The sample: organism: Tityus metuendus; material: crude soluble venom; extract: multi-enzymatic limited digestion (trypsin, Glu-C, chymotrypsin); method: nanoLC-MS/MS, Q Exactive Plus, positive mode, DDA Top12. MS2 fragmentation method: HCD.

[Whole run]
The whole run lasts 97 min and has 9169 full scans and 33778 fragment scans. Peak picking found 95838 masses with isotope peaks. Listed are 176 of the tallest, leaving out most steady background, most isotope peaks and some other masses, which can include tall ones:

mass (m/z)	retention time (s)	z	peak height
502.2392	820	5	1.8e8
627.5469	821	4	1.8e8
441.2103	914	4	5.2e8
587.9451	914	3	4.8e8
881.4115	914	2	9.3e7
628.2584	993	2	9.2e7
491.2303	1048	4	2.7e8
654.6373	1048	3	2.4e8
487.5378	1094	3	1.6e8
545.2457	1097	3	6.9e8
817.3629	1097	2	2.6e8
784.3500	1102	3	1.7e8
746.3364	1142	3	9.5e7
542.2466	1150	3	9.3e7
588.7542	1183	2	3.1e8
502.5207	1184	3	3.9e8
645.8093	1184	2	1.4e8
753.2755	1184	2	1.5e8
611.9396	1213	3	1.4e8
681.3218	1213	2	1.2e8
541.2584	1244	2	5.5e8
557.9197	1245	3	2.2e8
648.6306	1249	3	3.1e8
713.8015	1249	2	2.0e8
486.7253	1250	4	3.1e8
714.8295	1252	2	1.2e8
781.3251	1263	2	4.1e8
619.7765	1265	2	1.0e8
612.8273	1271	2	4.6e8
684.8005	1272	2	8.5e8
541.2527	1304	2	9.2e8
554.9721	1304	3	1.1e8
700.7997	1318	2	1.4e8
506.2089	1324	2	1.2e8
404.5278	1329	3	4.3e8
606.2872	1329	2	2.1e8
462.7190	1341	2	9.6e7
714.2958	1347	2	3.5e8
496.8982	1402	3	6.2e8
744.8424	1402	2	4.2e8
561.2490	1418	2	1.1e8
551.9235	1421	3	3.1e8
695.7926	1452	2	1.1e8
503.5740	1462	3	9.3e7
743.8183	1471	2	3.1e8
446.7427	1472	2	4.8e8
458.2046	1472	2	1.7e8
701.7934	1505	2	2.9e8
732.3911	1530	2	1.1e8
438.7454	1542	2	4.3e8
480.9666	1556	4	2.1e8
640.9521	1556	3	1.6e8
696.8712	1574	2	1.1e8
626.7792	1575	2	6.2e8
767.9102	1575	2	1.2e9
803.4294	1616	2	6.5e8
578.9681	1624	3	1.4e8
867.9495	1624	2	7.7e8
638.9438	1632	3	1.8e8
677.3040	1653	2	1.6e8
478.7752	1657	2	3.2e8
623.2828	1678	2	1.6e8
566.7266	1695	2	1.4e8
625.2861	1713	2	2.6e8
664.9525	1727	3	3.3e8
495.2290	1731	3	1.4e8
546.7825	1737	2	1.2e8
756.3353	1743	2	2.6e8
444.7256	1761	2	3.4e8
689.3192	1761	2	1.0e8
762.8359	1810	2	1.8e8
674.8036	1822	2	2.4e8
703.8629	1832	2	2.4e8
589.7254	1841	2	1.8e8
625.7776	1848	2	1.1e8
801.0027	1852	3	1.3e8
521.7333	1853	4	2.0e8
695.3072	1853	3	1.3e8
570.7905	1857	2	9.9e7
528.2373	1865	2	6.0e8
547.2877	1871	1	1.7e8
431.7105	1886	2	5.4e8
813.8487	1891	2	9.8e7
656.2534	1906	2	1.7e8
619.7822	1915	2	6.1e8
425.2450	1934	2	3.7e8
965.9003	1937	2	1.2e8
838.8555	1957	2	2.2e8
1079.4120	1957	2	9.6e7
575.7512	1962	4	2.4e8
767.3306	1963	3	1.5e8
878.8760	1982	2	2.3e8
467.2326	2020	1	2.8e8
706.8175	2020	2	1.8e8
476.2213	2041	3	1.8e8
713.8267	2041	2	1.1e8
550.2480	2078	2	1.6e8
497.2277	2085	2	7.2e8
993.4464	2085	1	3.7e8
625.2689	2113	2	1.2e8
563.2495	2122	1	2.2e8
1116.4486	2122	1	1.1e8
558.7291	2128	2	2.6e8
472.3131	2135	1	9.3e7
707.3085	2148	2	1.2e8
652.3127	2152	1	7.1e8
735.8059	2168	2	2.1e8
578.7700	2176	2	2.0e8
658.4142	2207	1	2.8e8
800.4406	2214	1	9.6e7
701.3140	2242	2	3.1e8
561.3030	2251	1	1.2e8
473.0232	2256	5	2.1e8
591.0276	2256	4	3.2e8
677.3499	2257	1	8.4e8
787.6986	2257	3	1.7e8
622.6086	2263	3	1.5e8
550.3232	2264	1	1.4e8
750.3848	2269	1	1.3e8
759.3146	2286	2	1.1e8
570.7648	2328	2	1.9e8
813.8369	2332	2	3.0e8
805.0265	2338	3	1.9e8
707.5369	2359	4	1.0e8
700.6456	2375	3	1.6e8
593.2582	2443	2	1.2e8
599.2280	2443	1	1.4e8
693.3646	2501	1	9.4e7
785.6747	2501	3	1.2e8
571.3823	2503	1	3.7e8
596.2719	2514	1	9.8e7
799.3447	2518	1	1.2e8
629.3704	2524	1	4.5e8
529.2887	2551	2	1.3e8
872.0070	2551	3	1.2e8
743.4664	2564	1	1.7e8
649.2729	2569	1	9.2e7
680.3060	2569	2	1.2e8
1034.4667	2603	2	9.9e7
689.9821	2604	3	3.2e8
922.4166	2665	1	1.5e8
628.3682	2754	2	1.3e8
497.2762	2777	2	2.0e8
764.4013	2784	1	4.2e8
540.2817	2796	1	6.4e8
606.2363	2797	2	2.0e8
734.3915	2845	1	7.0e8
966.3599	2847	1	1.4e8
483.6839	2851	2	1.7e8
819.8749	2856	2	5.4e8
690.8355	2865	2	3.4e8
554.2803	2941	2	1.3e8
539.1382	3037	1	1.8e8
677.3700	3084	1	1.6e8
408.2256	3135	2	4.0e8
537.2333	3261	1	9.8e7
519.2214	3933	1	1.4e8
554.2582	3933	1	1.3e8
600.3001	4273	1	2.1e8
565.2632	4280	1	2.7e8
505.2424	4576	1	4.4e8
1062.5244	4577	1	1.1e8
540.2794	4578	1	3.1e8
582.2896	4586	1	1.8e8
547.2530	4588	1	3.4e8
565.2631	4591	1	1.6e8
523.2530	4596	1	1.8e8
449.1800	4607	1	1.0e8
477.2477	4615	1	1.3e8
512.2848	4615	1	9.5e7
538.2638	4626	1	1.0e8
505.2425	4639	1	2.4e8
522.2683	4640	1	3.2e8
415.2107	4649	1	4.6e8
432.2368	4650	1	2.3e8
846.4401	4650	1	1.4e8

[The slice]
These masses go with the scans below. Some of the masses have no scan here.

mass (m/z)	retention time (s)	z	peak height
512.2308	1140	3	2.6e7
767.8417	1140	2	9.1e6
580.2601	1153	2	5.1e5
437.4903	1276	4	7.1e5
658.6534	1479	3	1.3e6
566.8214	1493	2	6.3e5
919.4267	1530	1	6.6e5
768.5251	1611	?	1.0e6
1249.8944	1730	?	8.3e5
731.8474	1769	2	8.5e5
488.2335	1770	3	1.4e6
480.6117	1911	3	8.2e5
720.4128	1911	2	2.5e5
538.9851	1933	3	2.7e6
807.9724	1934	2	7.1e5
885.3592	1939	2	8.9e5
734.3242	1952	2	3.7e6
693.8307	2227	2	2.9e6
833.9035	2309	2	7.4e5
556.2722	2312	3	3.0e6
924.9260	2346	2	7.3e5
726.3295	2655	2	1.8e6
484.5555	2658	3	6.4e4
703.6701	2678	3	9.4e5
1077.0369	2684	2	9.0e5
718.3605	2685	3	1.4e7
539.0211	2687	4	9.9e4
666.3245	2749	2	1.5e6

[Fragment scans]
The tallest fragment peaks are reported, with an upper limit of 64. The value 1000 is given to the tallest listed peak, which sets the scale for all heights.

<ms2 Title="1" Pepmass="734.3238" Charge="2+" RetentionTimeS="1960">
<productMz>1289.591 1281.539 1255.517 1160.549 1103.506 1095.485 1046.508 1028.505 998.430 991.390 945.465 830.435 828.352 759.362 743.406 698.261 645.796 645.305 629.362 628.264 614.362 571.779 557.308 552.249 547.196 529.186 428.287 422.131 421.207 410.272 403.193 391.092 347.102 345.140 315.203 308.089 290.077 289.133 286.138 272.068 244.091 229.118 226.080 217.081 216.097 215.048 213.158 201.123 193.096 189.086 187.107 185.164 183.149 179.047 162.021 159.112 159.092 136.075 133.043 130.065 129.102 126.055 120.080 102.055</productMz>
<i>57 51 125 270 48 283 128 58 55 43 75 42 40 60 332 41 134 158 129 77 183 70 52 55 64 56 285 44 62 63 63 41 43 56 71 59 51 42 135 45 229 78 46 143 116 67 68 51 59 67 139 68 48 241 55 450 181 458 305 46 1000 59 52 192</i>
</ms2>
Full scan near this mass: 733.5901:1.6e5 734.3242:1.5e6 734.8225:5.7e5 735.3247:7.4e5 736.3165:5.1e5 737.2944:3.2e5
Assigned peaks: 159.112 (a2) | 743.406 (b6) | 428.287 (b4) | 1160.549 (b10) | 179.047 (y2) | 102.055 (immonium E) | 614.362 (b5) | 159.092 (immonium W) | 645.305 (b11^2+) | 187.107 (b2) | 1046.508 (b9) | 945.465 (b8) | 315.203 (b3) | 571.779 (b10-H2O^2+) | 410.272 (b4-H2O) | 308.089 (y3) | 1028.505 (b9-H2O) | 1289.591 (b11) | 345.140 (internal-TNE) | 557.308 (internal-KLWE) | 1281.539 (y11) | 290.077 (y3-H2O) | 422.131 (y4) | 347.102 (internal-NEC) | 830.435 (b7)
Top hit: SVKLWESDTNECG (firm, 99%)

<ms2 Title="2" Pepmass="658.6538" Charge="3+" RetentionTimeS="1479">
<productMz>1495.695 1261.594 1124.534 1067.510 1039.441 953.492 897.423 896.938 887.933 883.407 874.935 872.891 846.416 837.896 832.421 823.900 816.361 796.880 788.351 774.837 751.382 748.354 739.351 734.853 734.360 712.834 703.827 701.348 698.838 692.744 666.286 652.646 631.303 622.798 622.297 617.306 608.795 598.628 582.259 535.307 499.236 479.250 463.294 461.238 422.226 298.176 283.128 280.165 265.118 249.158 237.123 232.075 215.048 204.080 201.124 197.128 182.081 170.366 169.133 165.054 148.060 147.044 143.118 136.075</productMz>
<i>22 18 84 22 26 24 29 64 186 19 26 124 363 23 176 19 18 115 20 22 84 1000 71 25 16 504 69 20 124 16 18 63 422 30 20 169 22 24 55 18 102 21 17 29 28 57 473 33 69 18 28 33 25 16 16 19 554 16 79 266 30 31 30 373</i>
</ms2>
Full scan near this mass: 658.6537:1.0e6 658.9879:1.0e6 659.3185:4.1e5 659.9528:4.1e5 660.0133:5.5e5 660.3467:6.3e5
Assigned peaks: 748.354 (b13^2+) | 182.081 (y1) | 712.834 (b12^2+) | 283.128 (y2) | 631.303 (b11^2+) | 136.075 (immonium Y) | 846.416 (b15^2+) | 887.933 (b16-H2O^2+) | 796.880 (b14^2+) | 1124.534 (b10) | 751.382 (b6) | 169.133 (internal-PV-CO) | 739.351 (b13-H2O^2+) | 265.118 (y2-H2O) | 703.827 (b12-H2O^2+) | 896.938 (b16^2+) | 652.646 (p-H2O^3+) | 298.176 (internal-PVT) | 280.165 (internal-PVT-H2O) | 622.798 (b11-NH3^2+) | 461.238 (y4-H2O) | 422.226 (b3) | 953.492 (b8) | 837.896 (b15-NH3^2+) | 1495.695 (b13) | 1067.510 (b9) | 479.250 (y4) | 622.297 (b11-H2O^2+) | 197.128 (internal-PV) | 535.307 (b4) | 1261.594 (b11) | 734.360 (b6-NH3) | 201.124 (internal-VT)
Top hit: RHQITDTTNGHYAPVTY (firm, 99%)

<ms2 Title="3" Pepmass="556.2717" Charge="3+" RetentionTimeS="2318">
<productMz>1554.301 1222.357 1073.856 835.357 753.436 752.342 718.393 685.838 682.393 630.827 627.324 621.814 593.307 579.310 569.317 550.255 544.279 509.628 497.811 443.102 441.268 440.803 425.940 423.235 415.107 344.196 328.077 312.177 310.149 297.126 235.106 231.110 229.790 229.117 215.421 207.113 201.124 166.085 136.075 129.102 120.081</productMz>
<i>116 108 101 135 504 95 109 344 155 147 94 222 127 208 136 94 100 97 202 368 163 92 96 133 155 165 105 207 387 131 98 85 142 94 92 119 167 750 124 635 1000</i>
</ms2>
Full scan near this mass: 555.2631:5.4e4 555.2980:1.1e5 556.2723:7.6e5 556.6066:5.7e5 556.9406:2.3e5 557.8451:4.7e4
Assigned peaks: 120.081 (immonium F) | 166.085 (y1) | 310.149 (b3) | 685.838 (b14^2+) | 621.814 (b13^2+) | 423.235 (b4) | 297.126 (y2) | 593.307 (b12^2+)
Top hit: TAHLIGSPHDGVGQMF (good, 90%)

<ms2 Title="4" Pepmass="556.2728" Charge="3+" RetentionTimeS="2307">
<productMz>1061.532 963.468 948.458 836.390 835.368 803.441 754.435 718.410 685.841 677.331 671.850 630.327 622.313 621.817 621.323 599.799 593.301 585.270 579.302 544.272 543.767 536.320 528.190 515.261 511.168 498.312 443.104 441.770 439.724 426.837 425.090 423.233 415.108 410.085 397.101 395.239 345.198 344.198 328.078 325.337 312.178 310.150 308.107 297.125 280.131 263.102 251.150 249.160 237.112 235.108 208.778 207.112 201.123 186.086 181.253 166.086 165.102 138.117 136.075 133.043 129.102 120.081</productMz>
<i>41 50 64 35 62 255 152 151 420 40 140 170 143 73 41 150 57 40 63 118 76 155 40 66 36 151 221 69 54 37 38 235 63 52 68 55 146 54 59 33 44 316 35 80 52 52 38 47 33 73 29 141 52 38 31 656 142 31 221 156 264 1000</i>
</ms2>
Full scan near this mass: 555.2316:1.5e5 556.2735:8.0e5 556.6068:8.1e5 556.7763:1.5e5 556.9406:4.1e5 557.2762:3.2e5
Same precursor as scan 3 and at about the same time. Recurring here: scan 3's b3, b4, b12^2+, b13^2+, b14^2+, y1 and y2.
Assigned peaks: 120.081 (immonium F) | 166.086 (y1) | 685.841 (b14^2+) | 310.150 (b3) | 423.233 (b4) | 536.320 (b5) | 297.125 (y2) | 543.767 (b11^2+) | 621.817 (b13^2+) | 515.261 (b10^2+) | 593.301 (b12^2+) | 395.239 (a4) | 677.331 (b14-NH3^2+) | 251.150 (internal-HL) | 186.086 (internal-GQ)
Top hit: TAHLIGSPHDGVGQMF (firm, 99%)

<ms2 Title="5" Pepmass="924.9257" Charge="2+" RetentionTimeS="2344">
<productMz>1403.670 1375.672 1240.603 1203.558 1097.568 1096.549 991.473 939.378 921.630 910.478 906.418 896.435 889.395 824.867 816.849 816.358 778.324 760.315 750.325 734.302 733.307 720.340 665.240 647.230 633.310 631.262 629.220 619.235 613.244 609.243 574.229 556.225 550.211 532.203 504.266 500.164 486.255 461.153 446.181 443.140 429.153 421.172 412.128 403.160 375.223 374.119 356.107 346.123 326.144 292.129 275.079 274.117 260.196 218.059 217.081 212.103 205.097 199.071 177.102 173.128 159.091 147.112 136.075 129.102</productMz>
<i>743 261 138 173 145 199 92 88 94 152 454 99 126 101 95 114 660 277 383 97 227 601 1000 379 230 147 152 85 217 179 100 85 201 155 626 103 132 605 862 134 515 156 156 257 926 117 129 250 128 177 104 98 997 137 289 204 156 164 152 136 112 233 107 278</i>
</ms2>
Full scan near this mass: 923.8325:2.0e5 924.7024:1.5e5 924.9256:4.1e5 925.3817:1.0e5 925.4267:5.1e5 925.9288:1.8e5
Assigned peaks: 446.181 (y4) | 1403.670 (b12) | 429.153 (y4-NH3) | 1375.672 (a12) | 1096.549 (b9) | 609.243 (y5) | 910.478 (b8) | 1240.603 (b11) | 218.059 (y2-NH3) | 173.128 (a2) | 326.144 (internal-PNN) | 816.358 (y14-NH3^2+) | 159.091 (immonium W) | 136.075 (immonium Y) | 824.867 (y14^2+) | 939.378 (y8)
Top hit: SLPDNRNIWGSYPNNC-(-0.98) (good, 90%)

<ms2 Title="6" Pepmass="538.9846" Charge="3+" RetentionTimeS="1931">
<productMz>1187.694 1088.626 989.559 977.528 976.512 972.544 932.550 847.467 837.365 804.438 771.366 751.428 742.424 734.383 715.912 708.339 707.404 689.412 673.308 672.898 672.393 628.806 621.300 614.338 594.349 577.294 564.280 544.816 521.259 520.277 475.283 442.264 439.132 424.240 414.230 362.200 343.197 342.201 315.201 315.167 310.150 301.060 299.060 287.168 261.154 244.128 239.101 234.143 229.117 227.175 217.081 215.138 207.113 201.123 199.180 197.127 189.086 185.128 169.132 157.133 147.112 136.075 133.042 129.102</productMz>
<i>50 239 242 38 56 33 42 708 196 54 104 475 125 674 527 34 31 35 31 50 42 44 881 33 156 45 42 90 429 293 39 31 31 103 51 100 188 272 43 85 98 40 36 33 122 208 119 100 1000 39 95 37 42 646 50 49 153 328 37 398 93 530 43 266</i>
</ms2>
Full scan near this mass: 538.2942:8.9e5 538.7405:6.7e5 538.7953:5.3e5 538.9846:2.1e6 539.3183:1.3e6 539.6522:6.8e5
Assigned peaks: 715.912 (y14^2+) | 751.428 (y15^2+) | 157.133 (a2) | 185.128 (b2) | 129.102 (y1-H2O) | 989.559 (y9) | 1088.626 (y10) | 244.128 (y2-NH3) | 343.197 (internal-SGVV) | 594.349 (y11^2+) | 742.424 (y15-H2O^2+) | 261.154 (y2) | 362.200 (y3) | 147.112 (y1) | 544.816 (y10^2+) | 315.167 (internal-ASGV) | 804.438 (y7) | 1187.694 (y11) | 672.898 (y13^2+ 13C) | 932.550 (y8) | 672.393 (y13^2+) | 475.283 (y4) | 689.412 (y6) | 972.544 (y9-NH3) | 707.404 (y14-NH3^2+) | 442.264 (internal-LLTN)
Top hit: IASGVVVGKDTLLTNK (firm, 99%)

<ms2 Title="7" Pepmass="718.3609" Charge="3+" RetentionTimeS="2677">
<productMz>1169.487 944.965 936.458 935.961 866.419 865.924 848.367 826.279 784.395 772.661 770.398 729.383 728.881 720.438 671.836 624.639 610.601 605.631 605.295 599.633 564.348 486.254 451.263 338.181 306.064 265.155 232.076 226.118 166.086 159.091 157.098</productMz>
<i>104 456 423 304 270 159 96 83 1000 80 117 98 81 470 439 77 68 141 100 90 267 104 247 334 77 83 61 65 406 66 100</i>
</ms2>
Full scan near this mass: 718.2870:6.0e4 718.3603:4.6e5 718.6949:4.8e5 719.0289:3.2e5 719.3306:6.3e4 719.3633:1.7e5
Assigned peaks: 784.395 (b15^2+) | 720.438 (b7) | 944.965 (b18^2+) | 671.836 (b13^2+) | 936.458 (b18-NH3^2+) | 166.086 (y1) | 338.181 (b3) | 935.961 (b18-H2O^2+) | 866.419 (b16^2+ 13C) | 564.348 (b5) | 451.263 (b4) | 865.924 (b16^2+) | 157.098 (internal-GV) | 265.155 (y2) | 226.118 (internal-PQ)
Top hit: ISHLLGVPHDGESPQYTGVF (good, 90%)

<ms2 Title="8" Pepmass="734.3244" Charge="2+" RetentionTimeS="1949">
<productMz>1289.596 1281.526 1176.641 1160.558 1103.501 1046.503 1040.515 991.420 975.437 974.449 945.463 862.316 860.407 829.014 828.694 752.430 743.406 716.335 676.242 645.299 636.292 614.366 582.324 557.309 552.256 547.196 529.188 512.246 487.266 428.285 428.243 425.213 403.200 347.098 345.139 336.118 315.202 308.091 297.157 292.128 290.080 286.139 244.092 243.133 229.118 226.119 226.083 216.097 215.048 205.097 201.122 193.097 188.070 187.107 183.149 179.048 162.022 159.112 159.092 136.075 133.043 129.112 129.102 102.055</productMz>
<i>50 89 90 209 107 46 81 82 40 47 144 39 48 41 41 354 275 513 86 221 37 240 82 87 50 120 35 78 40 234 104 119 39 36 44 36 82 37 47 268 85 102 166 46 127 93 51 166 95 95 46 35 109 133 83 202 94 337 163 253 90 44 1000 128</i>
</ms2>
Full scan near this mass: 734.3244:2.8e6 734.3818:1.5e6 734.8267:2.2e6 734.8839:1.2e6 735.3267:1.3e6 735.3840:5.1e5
Same precursor as scan 1 and at about the same time. The peaks in common include that scan's b8, b9, b10, b11, b11^2+, y2, y3 and y11.
Assigned peaks: 159.112 (a2) | 743.406 (b6) | 614.366 (b5) | 428.285 (b4) | 645.299 (b11^2+) | 1160.558 (b10) | 179.048 (y2) | 159.092 (immonium W) | 945.463 (b8) | 187.107 (b2) | 102.055 (immonium E) | 1281.526 (y11) | 557.309 (internal-KLWE) | 290.080 (y3-H2O) | 315.202 (b3) | 1289.596 (b11) | 1046.503 (b9) | 345.139 (internal-TNE) | 308.091 (y3) | 636.292 (b11-H2O^2+) | 347.098 (internal-NEC)
Top hit: SVKLWESDTNECG (firm, 99%)

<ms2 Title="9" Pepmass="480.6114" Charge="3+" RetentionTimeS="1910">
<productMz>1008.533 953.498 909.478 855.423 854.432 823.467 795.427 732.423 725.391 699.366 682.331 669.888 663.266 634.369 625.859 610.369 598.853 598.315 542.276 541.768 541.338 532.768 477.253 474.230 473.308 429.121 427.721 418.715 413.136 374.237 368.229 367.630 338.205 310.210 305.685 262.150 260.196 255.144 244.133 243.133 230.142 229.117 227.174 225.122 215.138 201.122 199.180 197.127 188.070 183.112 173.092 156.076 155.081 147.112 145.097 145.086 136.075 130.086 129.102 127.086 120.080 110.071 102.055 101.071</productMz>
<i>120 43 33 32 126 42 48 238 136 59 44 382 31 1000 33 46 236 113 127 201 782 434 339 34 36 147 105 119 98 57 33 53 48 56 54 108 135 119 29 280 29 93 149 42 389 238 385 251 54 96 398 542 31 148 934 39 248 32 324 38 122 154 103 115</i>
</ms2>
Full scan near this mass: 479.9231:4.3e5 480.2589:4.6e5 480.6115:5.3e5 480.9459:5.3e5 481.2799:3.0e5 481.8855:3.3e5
Assigned peaks: 634.369 (y11^2+) | 145.097 (a2) | 541.338 (y9^2+) | 173.092 (b2) | 199.180 (internal-II-CO) | 669.888 (y12^2+) | 129.102 (y1-H2O) | 598.853 (y10^2+) | 227.174 (internal-II) | 147.112 (y1) | 260.196 (y2) | 854.432 (b8) | 418.715 (b8-H2O^2+) | 427.721 (b8^2+) | 102.055 (immonium E) | 374.237 (y3) | 473.308 (y4) | 625.859 (y11-NH3^2+) | 130.086 (y1-NH3) | 155.081 (b2-H2O)
Top hit: TAADERPIIVNLK (firm, 99%)

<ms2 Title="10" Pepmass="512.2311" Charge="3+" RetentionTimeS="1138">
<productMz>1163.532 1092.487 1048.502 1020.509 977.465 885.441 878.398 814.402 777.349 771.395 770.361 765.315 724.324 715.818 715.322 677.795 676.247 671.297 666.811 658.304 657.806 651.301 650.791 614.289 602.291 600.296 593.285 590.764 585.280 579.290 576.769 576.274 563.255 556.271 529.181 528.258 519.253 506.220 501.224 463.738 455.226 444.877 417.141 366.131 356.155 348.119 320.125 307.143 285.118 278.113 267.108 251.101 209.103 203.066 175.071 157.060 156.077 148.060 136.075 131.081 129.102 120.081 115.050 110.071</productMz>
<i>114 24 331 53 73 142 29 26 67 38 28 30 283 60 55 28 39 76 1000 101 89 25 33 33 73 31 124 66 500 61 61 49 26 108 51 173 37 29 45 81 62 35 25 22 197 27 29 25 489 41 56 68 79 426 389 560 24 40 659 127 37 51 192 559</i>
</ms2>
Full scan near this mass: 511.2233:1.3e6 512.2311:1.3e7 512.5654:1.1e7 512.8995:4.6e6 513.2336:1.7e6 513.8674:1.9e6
Assigned peaks: 666.811 (y11^2+) | 136.075 (immonium Y) | 110.071 (immonium H) | 585.280 (y10^2+) | 285.118 (y2) | 203.066 (b2) | 175.071 (a2) | 724.324 (y12^2+) | 356.155 (y3) | 528.258 (y9^2+) | 556.271 (y5) | 658.304 (y11-NH3^2+) | 657.806 (y11-H2O^2+) | 463.738 (y8^2+) | 209.103 (internal-AH) | 671.297 (y6) | 455.226 (y4) | 576.769 (y10-NH3^2+) | 715.818 (y12-H2O^2+ 13C) | 267.108 (y2-H2O) | 715.322 (y12-H2O^2+) | 576.274 (y10-H2O^2+) | 278.113 (internal-YN) | 148.060 (y1) | 519.253 (y9-H2O^2+) | 444.877 (y11^3+) | 765.315 (b6) | 770.361 (y7) | 348.119 (b3-H2O) | 563.255 (internal-YNER) | 366.131 (b3)
Top hit: SDYNERVDTVAHE (firm, 99%)

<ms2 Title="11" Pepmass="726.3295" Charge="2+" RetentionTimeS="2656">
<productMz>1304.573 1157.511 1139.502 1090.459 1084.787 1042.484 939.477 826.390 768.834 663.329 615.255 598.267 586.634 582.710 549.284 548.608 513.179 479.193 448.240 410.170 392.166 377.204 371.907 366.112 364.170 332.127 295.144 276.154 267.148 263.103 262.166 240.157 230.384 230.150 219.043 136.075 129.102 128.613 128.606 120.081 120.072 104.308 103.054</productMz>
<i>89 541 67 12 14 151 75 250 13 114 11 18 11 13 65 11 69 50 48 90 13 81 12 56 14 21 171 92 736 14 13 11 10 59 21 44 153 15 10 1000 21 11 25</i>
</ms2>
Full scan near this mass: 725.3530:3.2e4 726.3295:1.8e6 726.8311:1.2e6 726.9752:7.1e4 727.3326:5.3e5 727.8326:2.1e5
Assigned peaks: 120.081 (immonium F) | 267.148 (a2) | 1157.511 (y10) | 826.390 (y7) | 295.144 (b2) | 1042.484 (y9) | 663.329 (y6) | 276.154 (y2) | 410.170 (b3) | 377.204 (y3) | 939.477 (y8) | 513.179 (b4) | 1139.502 (y10-H2O) | 549.284 (y5) | 230.150 (internal-TK) | 366.112 (internal-FDC) | 479.193 (internal-FDCL) | 448.240 (y4) | 136.075 (immonium Y) | 332.127 (internal-DCL) | 219.043 (internal-DC) | 263.103 (internal-FD)
Top hit: FFDCLYNTATKE (firm, 99%)

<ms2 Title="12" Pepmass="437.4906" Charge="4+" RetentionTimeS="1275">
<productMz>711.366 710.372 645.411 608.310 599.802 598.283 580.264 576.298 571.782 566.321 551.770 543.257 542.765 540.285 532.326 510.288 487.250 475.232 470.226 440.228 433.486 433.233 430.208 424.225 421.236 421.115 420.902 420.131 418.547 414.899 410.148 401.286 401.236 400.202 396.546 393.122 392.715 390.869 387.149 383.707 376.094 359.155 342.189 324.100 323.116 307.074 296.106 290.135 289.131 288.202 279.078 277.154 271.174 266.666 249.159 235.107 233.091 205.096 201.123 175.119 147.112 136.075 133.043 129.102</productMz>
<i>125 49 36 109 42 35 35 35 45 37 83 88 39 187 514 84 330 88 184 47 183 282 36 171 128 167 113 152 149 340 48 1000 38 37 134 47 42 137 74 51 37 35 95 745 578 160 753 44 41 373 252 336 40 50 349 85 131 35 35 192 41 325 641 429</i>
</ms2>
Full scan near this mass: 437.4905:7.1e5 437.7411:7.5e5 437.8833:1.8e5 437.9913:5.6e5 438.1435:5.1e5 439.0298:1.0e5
Assigned peaks: 401.286 (y3) | 532.326 (y4) | 129.102 (b2^2+) | 288.202 (y2) | 487.250 (b4) | 433.233 (p-NH3^4+) | 175.119 (y1) | 540.285 (y13^3+) | 470.226 (b4-NH3) | 433.486 (p-NH3^4+ 13C) | 421.236 (y10^3+ 13C) | 420.902 (y10^3+) | 608.310 (b10^2+) | 543.257 (b9-NH3^2+) | 551.770 (b9^2+) | 266.666 (y4^2+) | 599.802 (b10-NH3^2+) | 271.174 (y2-NH3) | 542.765 (b9-H2O^2+) | 645.411 (y5) | 430.208 (b7^2+) | 598.283 (b5-H2O) | 359.155 (internal-KDD)
Top hit: KKDDEKDKDIMLIR (firm, 99%)

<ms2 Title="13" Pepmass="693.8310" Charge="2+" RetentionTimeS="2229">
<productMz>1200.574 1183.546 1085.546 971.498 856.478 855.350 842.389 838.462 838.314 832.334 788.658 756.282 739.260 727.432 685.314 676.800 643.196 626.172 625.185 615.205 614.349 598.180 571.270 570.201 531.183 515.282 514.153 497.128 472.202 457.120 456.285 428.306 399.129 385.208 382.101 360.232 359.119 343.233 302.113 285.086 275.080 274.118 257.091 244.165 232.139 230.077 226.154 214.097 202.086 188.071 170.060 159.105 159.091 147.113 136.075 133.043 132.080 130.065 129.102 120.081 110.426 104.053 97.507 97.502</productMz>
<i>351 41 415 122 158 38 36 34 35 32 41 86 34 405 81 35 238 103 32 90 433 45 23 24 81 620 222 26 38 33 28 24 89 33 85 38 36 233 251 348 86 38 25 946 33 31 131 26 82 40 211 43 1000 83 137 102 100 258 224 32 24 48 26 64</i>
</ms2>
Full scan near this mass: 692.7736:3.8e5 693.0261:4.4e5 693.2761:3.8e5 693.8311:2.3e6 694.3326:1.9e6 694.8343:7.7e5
Assigned peaks: 159.091 (immonium W) | 244.165 (y2) | 515.282 (y5) | 614.349 (y6) | 1085.546 (y10) | 727.432 (y7) | 1200.574 (y11) | 302.113 (b2) | 643.196 (b5-NH3) | 343.233 (y3) | 129.102 (y1-H2O) | 514.153 (b4-NH3) | 856.478 (y8) | 226.154 (y2-H2O) | 971.498 (y9) | 399.129 (b3-NH3) | 756.282 (b6-NH3) | 147.113 (y1) | 685.314 (p-NH3^2+) | 531.183 (b4) | 1183.546 (y11-NH3) | 855.350 (b7-NH3) | 472.202 (internal-NDEL) | 274.118 (a2) | 359.119 (internal-NDE) | 838.462 (y8-H2O) | 385.208 (internal-LVGD) | 230.077 (internal-DN)
Top hit: WDNDELVGDVPK (firm, 99%)

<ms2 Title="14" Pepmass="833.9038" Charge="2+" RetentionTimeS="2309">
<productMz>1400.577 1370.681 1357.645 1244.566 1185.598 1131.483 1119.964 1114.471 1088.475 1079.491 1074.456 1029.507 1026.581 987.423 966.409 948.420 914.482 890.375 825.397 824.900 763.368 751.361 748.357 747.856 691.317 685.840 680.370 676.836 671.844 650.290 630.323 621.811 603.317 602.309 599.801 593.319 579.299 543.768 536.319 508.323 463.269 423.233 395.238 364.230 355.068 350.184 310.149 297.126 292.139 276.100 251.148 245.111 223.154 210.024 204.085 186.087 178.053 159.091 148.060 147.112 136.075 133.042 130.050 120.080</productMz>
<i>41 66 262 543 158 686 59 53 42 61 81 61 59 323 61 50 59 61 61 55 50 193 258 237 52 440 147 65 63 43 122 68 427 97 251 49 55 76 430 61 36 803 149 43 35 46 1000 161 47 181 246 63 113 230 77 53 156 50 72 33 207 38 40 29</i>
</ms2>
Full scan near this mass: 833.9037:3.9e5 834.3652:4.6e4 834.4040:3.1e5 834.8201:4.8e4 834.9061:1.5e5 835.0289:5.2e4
The same neutral mass as scan 3, in a different charge state and at about the same time. The peaks in common include that scan's b3, b4, b13^2+, b14^2+ and y2.
Assigned peaks: 310.149 (b3) | 423.233 (b4) | 1131.483 (y11) | 1244.566 (y12) | 685.840 (b14^2+) | 536.319 (b5) | 987.423 (y9) | 1357.645 (y13) | 748.357 (y14^2+ 13C) | 251.148 (internal-HL) | 747.856 (y14^2+) | 751.361 (b15^2+) | 297.126 (y2) | 1185.598 (b12) | 395.238 (a4) | 680.370 (b7) | 223.154 (internal-HL-CO) | 1074.456 (y10) | 543.768 (b11^2+) | 621.811 (b13^2+) | 1370.681 (b14) | 676.836 (b14-H2O^2+) | 1029.507 (b10) | 508.323 (a5) | 890.375 (y8) | 825.397 (p-NH3^2+) | 914.482 (b9) | 824.900 (p-H2O^2+) | 186.087 (internal-GQ) | 1114.471 (y11-NH3) | 292.139 (b3-H2O) | 364.230 (internal-HLI) | 120.080 (immonium F)
Top hit: TAHLIGSPHDGVGQMF (firm, 99%)

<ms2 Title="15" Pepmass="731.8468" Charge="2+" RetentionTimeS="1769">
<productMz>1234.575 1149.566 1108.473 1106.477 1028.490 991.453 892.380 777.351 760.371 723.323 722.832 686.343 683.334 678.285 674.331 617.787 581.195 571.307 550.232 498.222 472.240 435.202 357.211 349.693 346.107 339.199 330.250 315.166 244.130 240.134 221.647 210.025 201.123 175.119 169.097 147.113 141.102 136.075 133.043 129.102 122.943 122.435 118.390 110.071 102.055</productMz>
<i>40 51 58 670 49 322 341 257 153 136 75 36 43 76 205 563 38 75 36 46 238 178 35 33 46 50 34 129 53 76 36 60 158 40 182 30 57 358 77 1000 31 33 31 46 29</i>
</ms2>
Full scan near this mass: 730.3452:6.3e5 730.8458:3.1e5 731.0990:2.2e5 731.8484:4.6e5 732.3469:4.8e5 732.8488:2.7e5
Assigned peaks: 1106.477 (y9) | 617.787 (y10^2+) | 892.380 (y7) | 991.453 (y8) | 777.351 (y6) | 472.240 (b4) | 674.331 (y11^2+) | 435.202 (y3) | 201.123 (a2) | 723.323 (p-NH3^2+) | 678.285 (y5) | 571.307 (b5) | 722.832 (p-H2O^2+) | 244.130 (internal-KD) | 339.199 (b3-H2O) | 1028.490 (b9) | 1234.575 (y10) | 175.119 (y1) | 550.232 (y4) | 686.343 (b6) | 357.211 (b3) | 102.055 (immonium E)
Top hit: DLKDVDVQDMER (firm, 99%)

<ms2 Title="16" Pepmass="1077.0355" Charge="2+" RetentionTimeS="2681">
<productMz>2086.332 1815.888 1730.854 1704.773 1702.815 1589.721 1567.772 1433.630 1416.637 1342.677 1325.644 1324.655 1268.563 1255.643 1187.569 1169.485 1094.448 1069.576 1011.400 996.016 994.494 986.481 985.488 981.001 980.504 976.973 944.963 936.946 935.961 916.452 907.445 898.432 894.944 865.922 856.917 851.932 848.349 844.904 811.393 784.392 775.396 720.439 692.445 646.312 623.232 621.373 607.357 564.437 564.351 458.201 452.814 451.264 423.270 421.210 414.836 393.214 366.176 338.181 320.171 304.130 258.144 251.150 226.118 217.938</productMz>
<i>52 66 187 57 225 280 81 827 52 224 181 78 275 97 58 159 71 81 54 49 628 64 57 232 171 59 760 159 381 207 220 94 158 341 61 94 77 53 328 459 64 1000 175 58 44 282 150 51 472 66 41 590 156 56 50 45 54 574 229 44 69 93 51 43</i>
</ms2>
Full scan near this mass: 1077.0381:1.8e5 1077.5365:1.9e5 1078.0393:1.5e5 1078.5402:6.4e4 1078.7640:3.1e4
Same neutral mass as scan 7, in a different charge state and at about the same time. The peaks in common include scan 7's b3, b4, b5, b7, b15^2+, b16^2+ and b18^2+.
Assigned peaks: 720.439 (b7) | 1433.630 (y13) | 944.963 (b18^2+) | 994.494 (b19^2+) | 451.264 (b4) | 338.181 (b3) | 564.351 (b5) | 784.392 (b15^2+) | 935.961 (b18-H2O^2+) | 865.922 (b16^2+) | 811.393 (y7) | 621.373 (b6) | 1589.721 (y15) | 320.171 (b3-H2O) | 1702.815 (y16) | 1342.677 (b13) | 907.445 (b17-H2O^2+) | 916.452 (b17^2+) | 1730.854 (b16) | 692.445 (a7) | 423.270 (a4) | 1255.643 (b12) | 898.432 (y8) | 251.150 (internal-HL) | 1069.576 (b10) | 1567.772 (b15) | 1324.655 (b13-H2O) | 258.144 (internal-TGV) | 1815.888 (y17) | 775.396 (b15-H2O^2+) | 856.917 (b16-H2O^2+) | 976.973 (y18^2+) | 985.488 (b19-H2O^2+) | 421.210 (internal-YTGV) | 226.118 (internal-PQ)
Top hit: ISHLLGVPHDGESPQYTGVF (firm, 99%)

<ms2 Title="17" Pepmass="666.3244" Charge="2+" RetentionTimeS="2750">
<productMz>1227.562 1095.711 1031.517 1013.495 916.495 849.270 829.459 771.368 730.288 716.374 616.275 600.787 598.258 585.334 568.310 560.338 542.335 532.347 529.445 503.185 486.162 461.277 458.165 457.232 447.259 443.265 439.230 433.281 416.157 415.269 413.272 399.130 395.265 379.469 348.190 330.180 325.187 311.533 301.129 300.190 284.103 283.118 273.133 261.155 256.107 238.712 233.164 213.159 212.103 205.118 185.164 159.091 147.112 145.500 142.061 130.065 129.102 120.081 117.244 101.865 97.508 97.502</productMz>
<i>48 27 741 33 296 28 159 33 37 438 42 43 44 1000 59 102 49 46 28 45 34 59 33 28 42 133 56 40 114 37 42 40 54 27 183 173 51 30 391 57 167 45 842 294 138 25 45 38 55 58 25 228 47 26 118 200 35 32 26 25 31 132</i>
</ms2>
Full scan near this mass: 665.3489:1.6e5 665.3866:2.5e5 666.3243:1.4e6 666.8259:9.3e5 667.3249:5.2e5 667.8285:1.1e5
Assigned peaks: 585.334 (y5) | 273.133 (a2) | 1031.517 (y9) | 716.374 (y6) | 301.129 (b2) | 916.495 (y8) | 261.155 (y2) | 159.091 (immonium W) | 284.103 (b2-NH3) | 829.459 (y7) | 416.157 (b3) | 568.310 (y5-NH3) | 439.230 (internal-PNIN) | 212.103 (internal-PN) | 325.187 (internal-PNI) | 147.112 (y1) | 283.118 (b2-H2O) | 503.185 (b4) | 598.258 (b5-H2O) | 600.787 (y10-NH3^2+) | 616.275 (b5) | 399.130 (b3-NH3) | 730.288 (b6-NH3) | 129.102 (y1-H2O) | 486.162 (b4-NH3)
Top hit: NWDSLMPNINK (firm, 99%)

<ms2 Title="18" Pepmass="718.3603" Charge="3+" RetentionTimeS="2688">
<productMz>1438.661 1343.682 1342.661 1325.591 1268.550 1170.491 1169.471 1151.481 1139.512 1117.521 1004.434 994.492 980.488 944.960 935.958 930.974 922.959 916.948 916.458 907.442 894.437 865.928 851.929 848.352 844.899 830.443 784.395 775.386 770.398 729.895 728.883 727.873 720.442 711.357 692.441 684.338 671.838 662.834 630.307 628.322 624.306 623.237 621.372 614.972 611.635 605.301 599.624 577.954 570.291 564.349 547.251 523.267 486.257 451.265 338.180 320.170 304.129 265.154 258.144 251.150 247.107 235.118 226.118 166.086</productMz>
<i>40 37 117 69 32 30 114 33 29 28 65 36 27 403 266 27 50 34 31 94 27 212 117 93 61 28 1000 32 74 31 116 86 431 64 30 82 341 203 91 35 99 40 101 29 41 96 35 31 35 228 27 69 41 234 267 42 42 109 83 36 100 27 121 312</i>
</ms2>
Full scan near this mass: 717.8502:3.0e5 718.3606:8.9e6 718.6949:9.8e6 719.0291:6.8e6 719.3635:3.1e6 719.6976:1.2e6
Same precursor as scan 7 and at about the same time. Shared peaks include that scan's b5, b7, b13^2+, b15^2+, b16^2+, b18^2+, y1 and y2.
Assigned peaks: 784.395 (b15^2+) | 720.442 (b7) | 944.960 (b18^2+) | 671.838 (b13^2+) | 166.086 (y1) | 338.180 (b3) | 935.958 (b18-H2O^2+) | 451.265 (b4) | 564.349 (b5) | 865.928 (b16^2+) | 662.834 (b13-H2O^2+) | 226.118 (internal-PQ) | 1342.661 (b13) | 265.154 (y2) | 621.372 (b6) | 907.442 (b17-H2O^2+) | 258.144 (internal-TGV) | 711.357 (b14-H2O^2+) | 320.170 (b3-H2O) | 623.237 (internal-PHDGES) | 251.150 (internal-HL) | 994.492 (b19^2+) | 628.322 (b12^2+) | 775.386 (b15-H2O^2+) | 916.458 (b17^2+) | 692.441 (a7) | 235.118 (internal-PH) | 547.251 (internal-PQYTG)
Top hit: ISHLLGVPHDGESPQYTGVF (firm, 99%)

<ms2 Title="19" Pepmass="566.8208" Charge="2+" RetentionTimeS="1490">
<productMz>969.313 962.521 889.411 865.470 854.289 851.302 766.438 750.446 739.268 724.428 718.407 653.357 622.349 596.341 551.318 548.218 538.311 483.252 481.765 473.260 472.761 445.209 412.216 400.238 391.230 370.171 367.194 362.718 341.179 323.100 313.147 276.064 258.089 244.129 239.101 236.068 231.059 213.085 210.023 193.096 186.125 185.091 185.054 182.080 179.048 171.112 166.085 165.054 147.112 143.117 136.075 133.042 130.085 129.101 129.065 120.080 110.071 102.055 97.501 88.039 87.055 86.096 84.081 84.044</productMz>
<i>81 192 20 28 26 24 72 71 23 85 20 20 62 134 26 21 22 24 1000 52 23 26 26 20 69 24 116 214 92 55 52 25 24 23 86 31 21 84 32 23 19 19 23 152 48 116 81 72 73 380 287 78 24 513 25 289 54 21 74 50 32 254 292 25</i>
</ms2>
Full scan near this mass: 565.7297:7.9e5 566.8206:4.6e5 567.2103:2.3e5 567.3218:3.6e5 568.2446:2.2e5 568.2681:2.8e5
Assigned peaks: 481.765 (y9^2+) | 143.117 (a2) | 84.081 (immonium K-NH3) | 136.075 (immonium Y) | 86.096 (immonium L/I) | 962.521 (y9) | 182.080 (y1) | 171.112 (b2) | 367.194 (y3) | 341.179 (internal-PDK) | 239.101 (y2) | 213.085 (internal-PD) | 766.438 (b8) | 750.446 (y7) | 622.349 (y6) | 88.039 (immonium D) | 865.470 (y8) | 412.216 (internal-PDKA) | 551.318 (y5) | 483.252 (internal-PDKAA) | 472.761 (y9-H2O^2+) | 244.129 (internal-DK) | 538.311 (y10^2+) | 653.357 (b7) | 185.091 (internal-PD-CO)
Top hit: GLPDKAAIKGY (firm, 99%)

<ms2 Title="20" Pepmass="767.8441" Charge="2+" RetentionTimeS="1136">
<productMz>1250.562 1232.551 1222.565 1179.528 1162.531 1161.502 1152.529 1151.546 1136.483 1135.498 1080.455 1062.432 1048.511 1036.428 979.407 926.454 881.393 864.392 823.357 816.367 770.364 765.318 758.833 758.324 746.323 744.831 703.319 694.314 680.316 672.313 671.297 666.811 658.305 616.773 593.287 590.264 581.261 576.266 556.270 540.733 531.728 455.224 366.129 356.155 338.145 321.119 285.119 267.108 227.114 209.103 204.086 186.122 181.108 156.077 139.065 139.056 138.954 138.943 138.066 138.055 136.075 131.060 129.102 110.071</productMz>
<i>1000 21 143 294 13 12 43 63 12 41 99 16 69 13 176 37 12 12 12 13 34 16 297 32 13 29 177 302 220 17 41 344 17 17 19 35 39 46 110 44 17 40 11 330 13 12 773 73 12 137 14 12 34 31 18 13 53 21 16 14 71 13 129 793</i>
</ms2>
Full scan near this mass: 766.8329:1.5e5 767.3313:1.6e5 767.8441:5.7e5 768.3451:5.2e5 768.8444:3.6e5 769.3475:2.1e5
The same neutral mass as scan 10, in a different charge state and at about the same time. Shared peaks include that scan's b6, y2, y3, y4, y5, y6, y7 and y11^2+.
Assigned peaks: 1250.562 (b11) | 110.071 (immonium H) | 285.119 (y2) | 666.811 (y11^2+) | 356.155 (y3) | 694.314 (b12^2+) | 758.833 (p-H2O^2+) | 1179.528 (b10) | 979.407 (b8) | 1222.565 (a11) | 209.103 (internal-AH) | 556.270 (y5) | 1080.455 (b9) | 267.108 (y2-H2O) | 136.075 (immonium Y) | 1151.546 (y10-H2O) | 540.733 (b9^2+) | 1152.529 (y10-NH3) | 671.297 (y6) | 455.224 (y4) | 581.261 (b10-H2O^2+) | 590.264 (b10^2+) | 770.364 (y7) | 181.108 (internal-AH-CO) | 1232.551 (b11-H2O) | 616.773 (b11-H2O^2+) | 658.305 (y11-NH3^2+) | 531.728 (b9-H2O^2+) | 765.318 (b6) | 338.145 (y3-H2O) | 864.392 (b7) | 366.129 (b3)
Top hit: SDYNERVDTVAHE (firm, 99%)

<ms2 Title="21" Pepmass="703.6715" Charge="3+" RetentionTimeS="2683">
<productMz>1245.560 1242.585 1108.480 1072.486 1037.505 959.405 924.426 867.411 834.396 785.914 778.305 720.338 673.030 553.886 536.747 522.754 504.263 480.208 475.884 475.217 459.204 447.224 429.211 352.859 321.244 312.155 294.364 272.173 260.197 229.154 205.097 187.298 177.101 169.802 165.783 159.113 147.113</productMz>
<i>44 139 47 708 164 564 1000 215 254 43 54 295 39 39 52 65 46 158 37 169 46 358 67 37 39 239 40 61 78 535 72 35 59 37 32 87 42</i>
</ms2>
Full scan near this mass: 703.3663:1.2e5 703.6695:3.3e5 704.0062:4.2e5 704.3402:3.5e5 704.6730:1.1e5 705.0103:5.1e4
Assigned peaks: 924.426 (y8) | 1072.486 (b9) | 959.405 (b8) | 720.338 (y6) | 867.411 (y7) | 1037.505 (y9) | 480.208 (b8^2+) | 1242.585 (b11) | 159.113 (a2) | 260.197 (y2) | 205.097 (internal-GF) | 177.101 (internal-GF-CO) | 536.747 (b9^2+) | 504.263 (y4) | 147.113 (y1)
Top hit: SVQREEDDLLGFSEEDLK (good, 90%)

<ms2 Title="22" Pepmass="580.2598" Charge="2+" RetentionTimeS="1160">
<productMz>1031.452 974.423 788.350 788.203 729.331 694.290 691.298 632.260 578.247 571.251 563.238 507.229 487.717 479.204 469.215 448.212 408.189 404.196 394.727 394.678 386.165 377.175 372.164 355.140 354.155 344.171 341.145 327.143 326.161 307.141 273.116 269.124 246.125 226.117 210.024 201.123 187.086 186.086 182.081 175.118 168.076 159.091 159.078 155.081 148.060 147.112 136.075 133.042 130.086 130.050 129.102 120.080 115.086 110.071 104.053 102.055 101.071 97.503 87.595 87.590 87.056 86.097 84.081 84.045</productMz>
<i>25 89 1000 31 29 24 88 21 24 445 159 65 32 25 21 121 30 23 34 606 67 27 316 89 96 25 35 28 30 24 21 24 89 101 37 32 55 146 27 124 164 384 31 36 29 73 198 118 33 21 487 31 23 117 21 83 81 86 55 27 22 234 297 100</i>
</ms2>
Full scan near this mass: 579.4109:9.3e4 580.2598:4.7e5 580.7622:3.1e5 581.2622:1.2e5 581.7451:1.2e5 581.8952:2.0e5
Assigned peaks: 788.350 (y7) | 394.678 (y7^2+) | 571.251 (p-H2O^2+) | 159.091 (immonium W) | 372.164 (b3) | 168.076 (b2-H2O) | 563.238 (y5) | 186.086 (b2) | 175.118 (y1) | 448.212 (y4) | 226.117 (internal-PQ) | 84.045 (immonium Q-NH3) | 354.155 (b3-H2O) | 974.423 (y8) | 355.140 (b3-NH3) | 691.298 (y6) | 101.071 (a1) | 386.165 (y7-NH3^2+) | 341.145 (internal-PQD) | 487.717 (y8^2+) | 377.175 (y3) | 1031.452 (y9) | 479.204 (y8-NH3^2+) | 344.171 (a3) | 694.290 (b6-H2O) | 469.215 (b4) | 273.116 (y2-NH3)
Top hit: QGWPQDASDR (firm, 99%)

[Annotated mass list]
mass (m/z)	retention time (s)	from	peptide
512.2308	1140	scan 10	SDYNERVDTVAHE
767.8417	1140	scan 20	SDYNERVDTVAHE
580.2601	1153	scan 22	QGWPQDASDR
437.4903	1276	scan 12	KKDDEKDKDIMLIR
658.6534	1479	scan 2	RHQITDTTNGHYAPVTY
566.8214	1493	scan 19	GLPDKAAIKGY
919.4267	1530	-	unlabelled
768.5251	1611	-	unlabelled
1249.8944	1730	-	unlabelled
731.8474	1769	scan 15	DLKDVDVQDMER
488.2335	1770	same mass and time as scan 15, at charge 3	DLKDVDVQDMER
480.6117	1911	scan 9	TAADERPIIVNLK
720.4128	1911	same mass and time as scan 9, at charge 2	TAADERPIIVNLK
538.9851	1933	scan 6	IASGVVVGKDTLLTNK
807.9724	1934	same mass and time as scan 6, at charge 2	IASGVVVGKDTLLTNK
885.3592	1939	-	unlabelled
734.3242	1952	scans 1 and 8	SVKLWESDTNECG
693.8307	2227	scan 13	WDNDELVGDVPK
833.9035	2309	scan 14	TAHLIGSPHDGVGQMF
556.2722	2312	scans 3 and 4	TAHLIGSPHDGVGQMF
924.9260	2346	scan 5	SLPDNRNIWGSYPNNC-(-0.98)
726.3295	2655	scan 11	FFDCLYNTATKE
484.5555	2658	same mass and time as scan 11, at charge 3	FFDCLYNTATKE
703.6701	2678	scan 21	SVQREEDDLLGFSEEDLK
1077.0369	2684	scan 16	ISHLLGVPHDGESPQYTGVF
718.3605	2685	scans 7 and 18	ISHLLGVPHDGESPQYTGVF
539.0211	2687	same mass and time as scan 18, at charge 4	ISHLLGVPHDGESPQYTGVF
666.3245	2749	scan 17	NWDSLMPNINK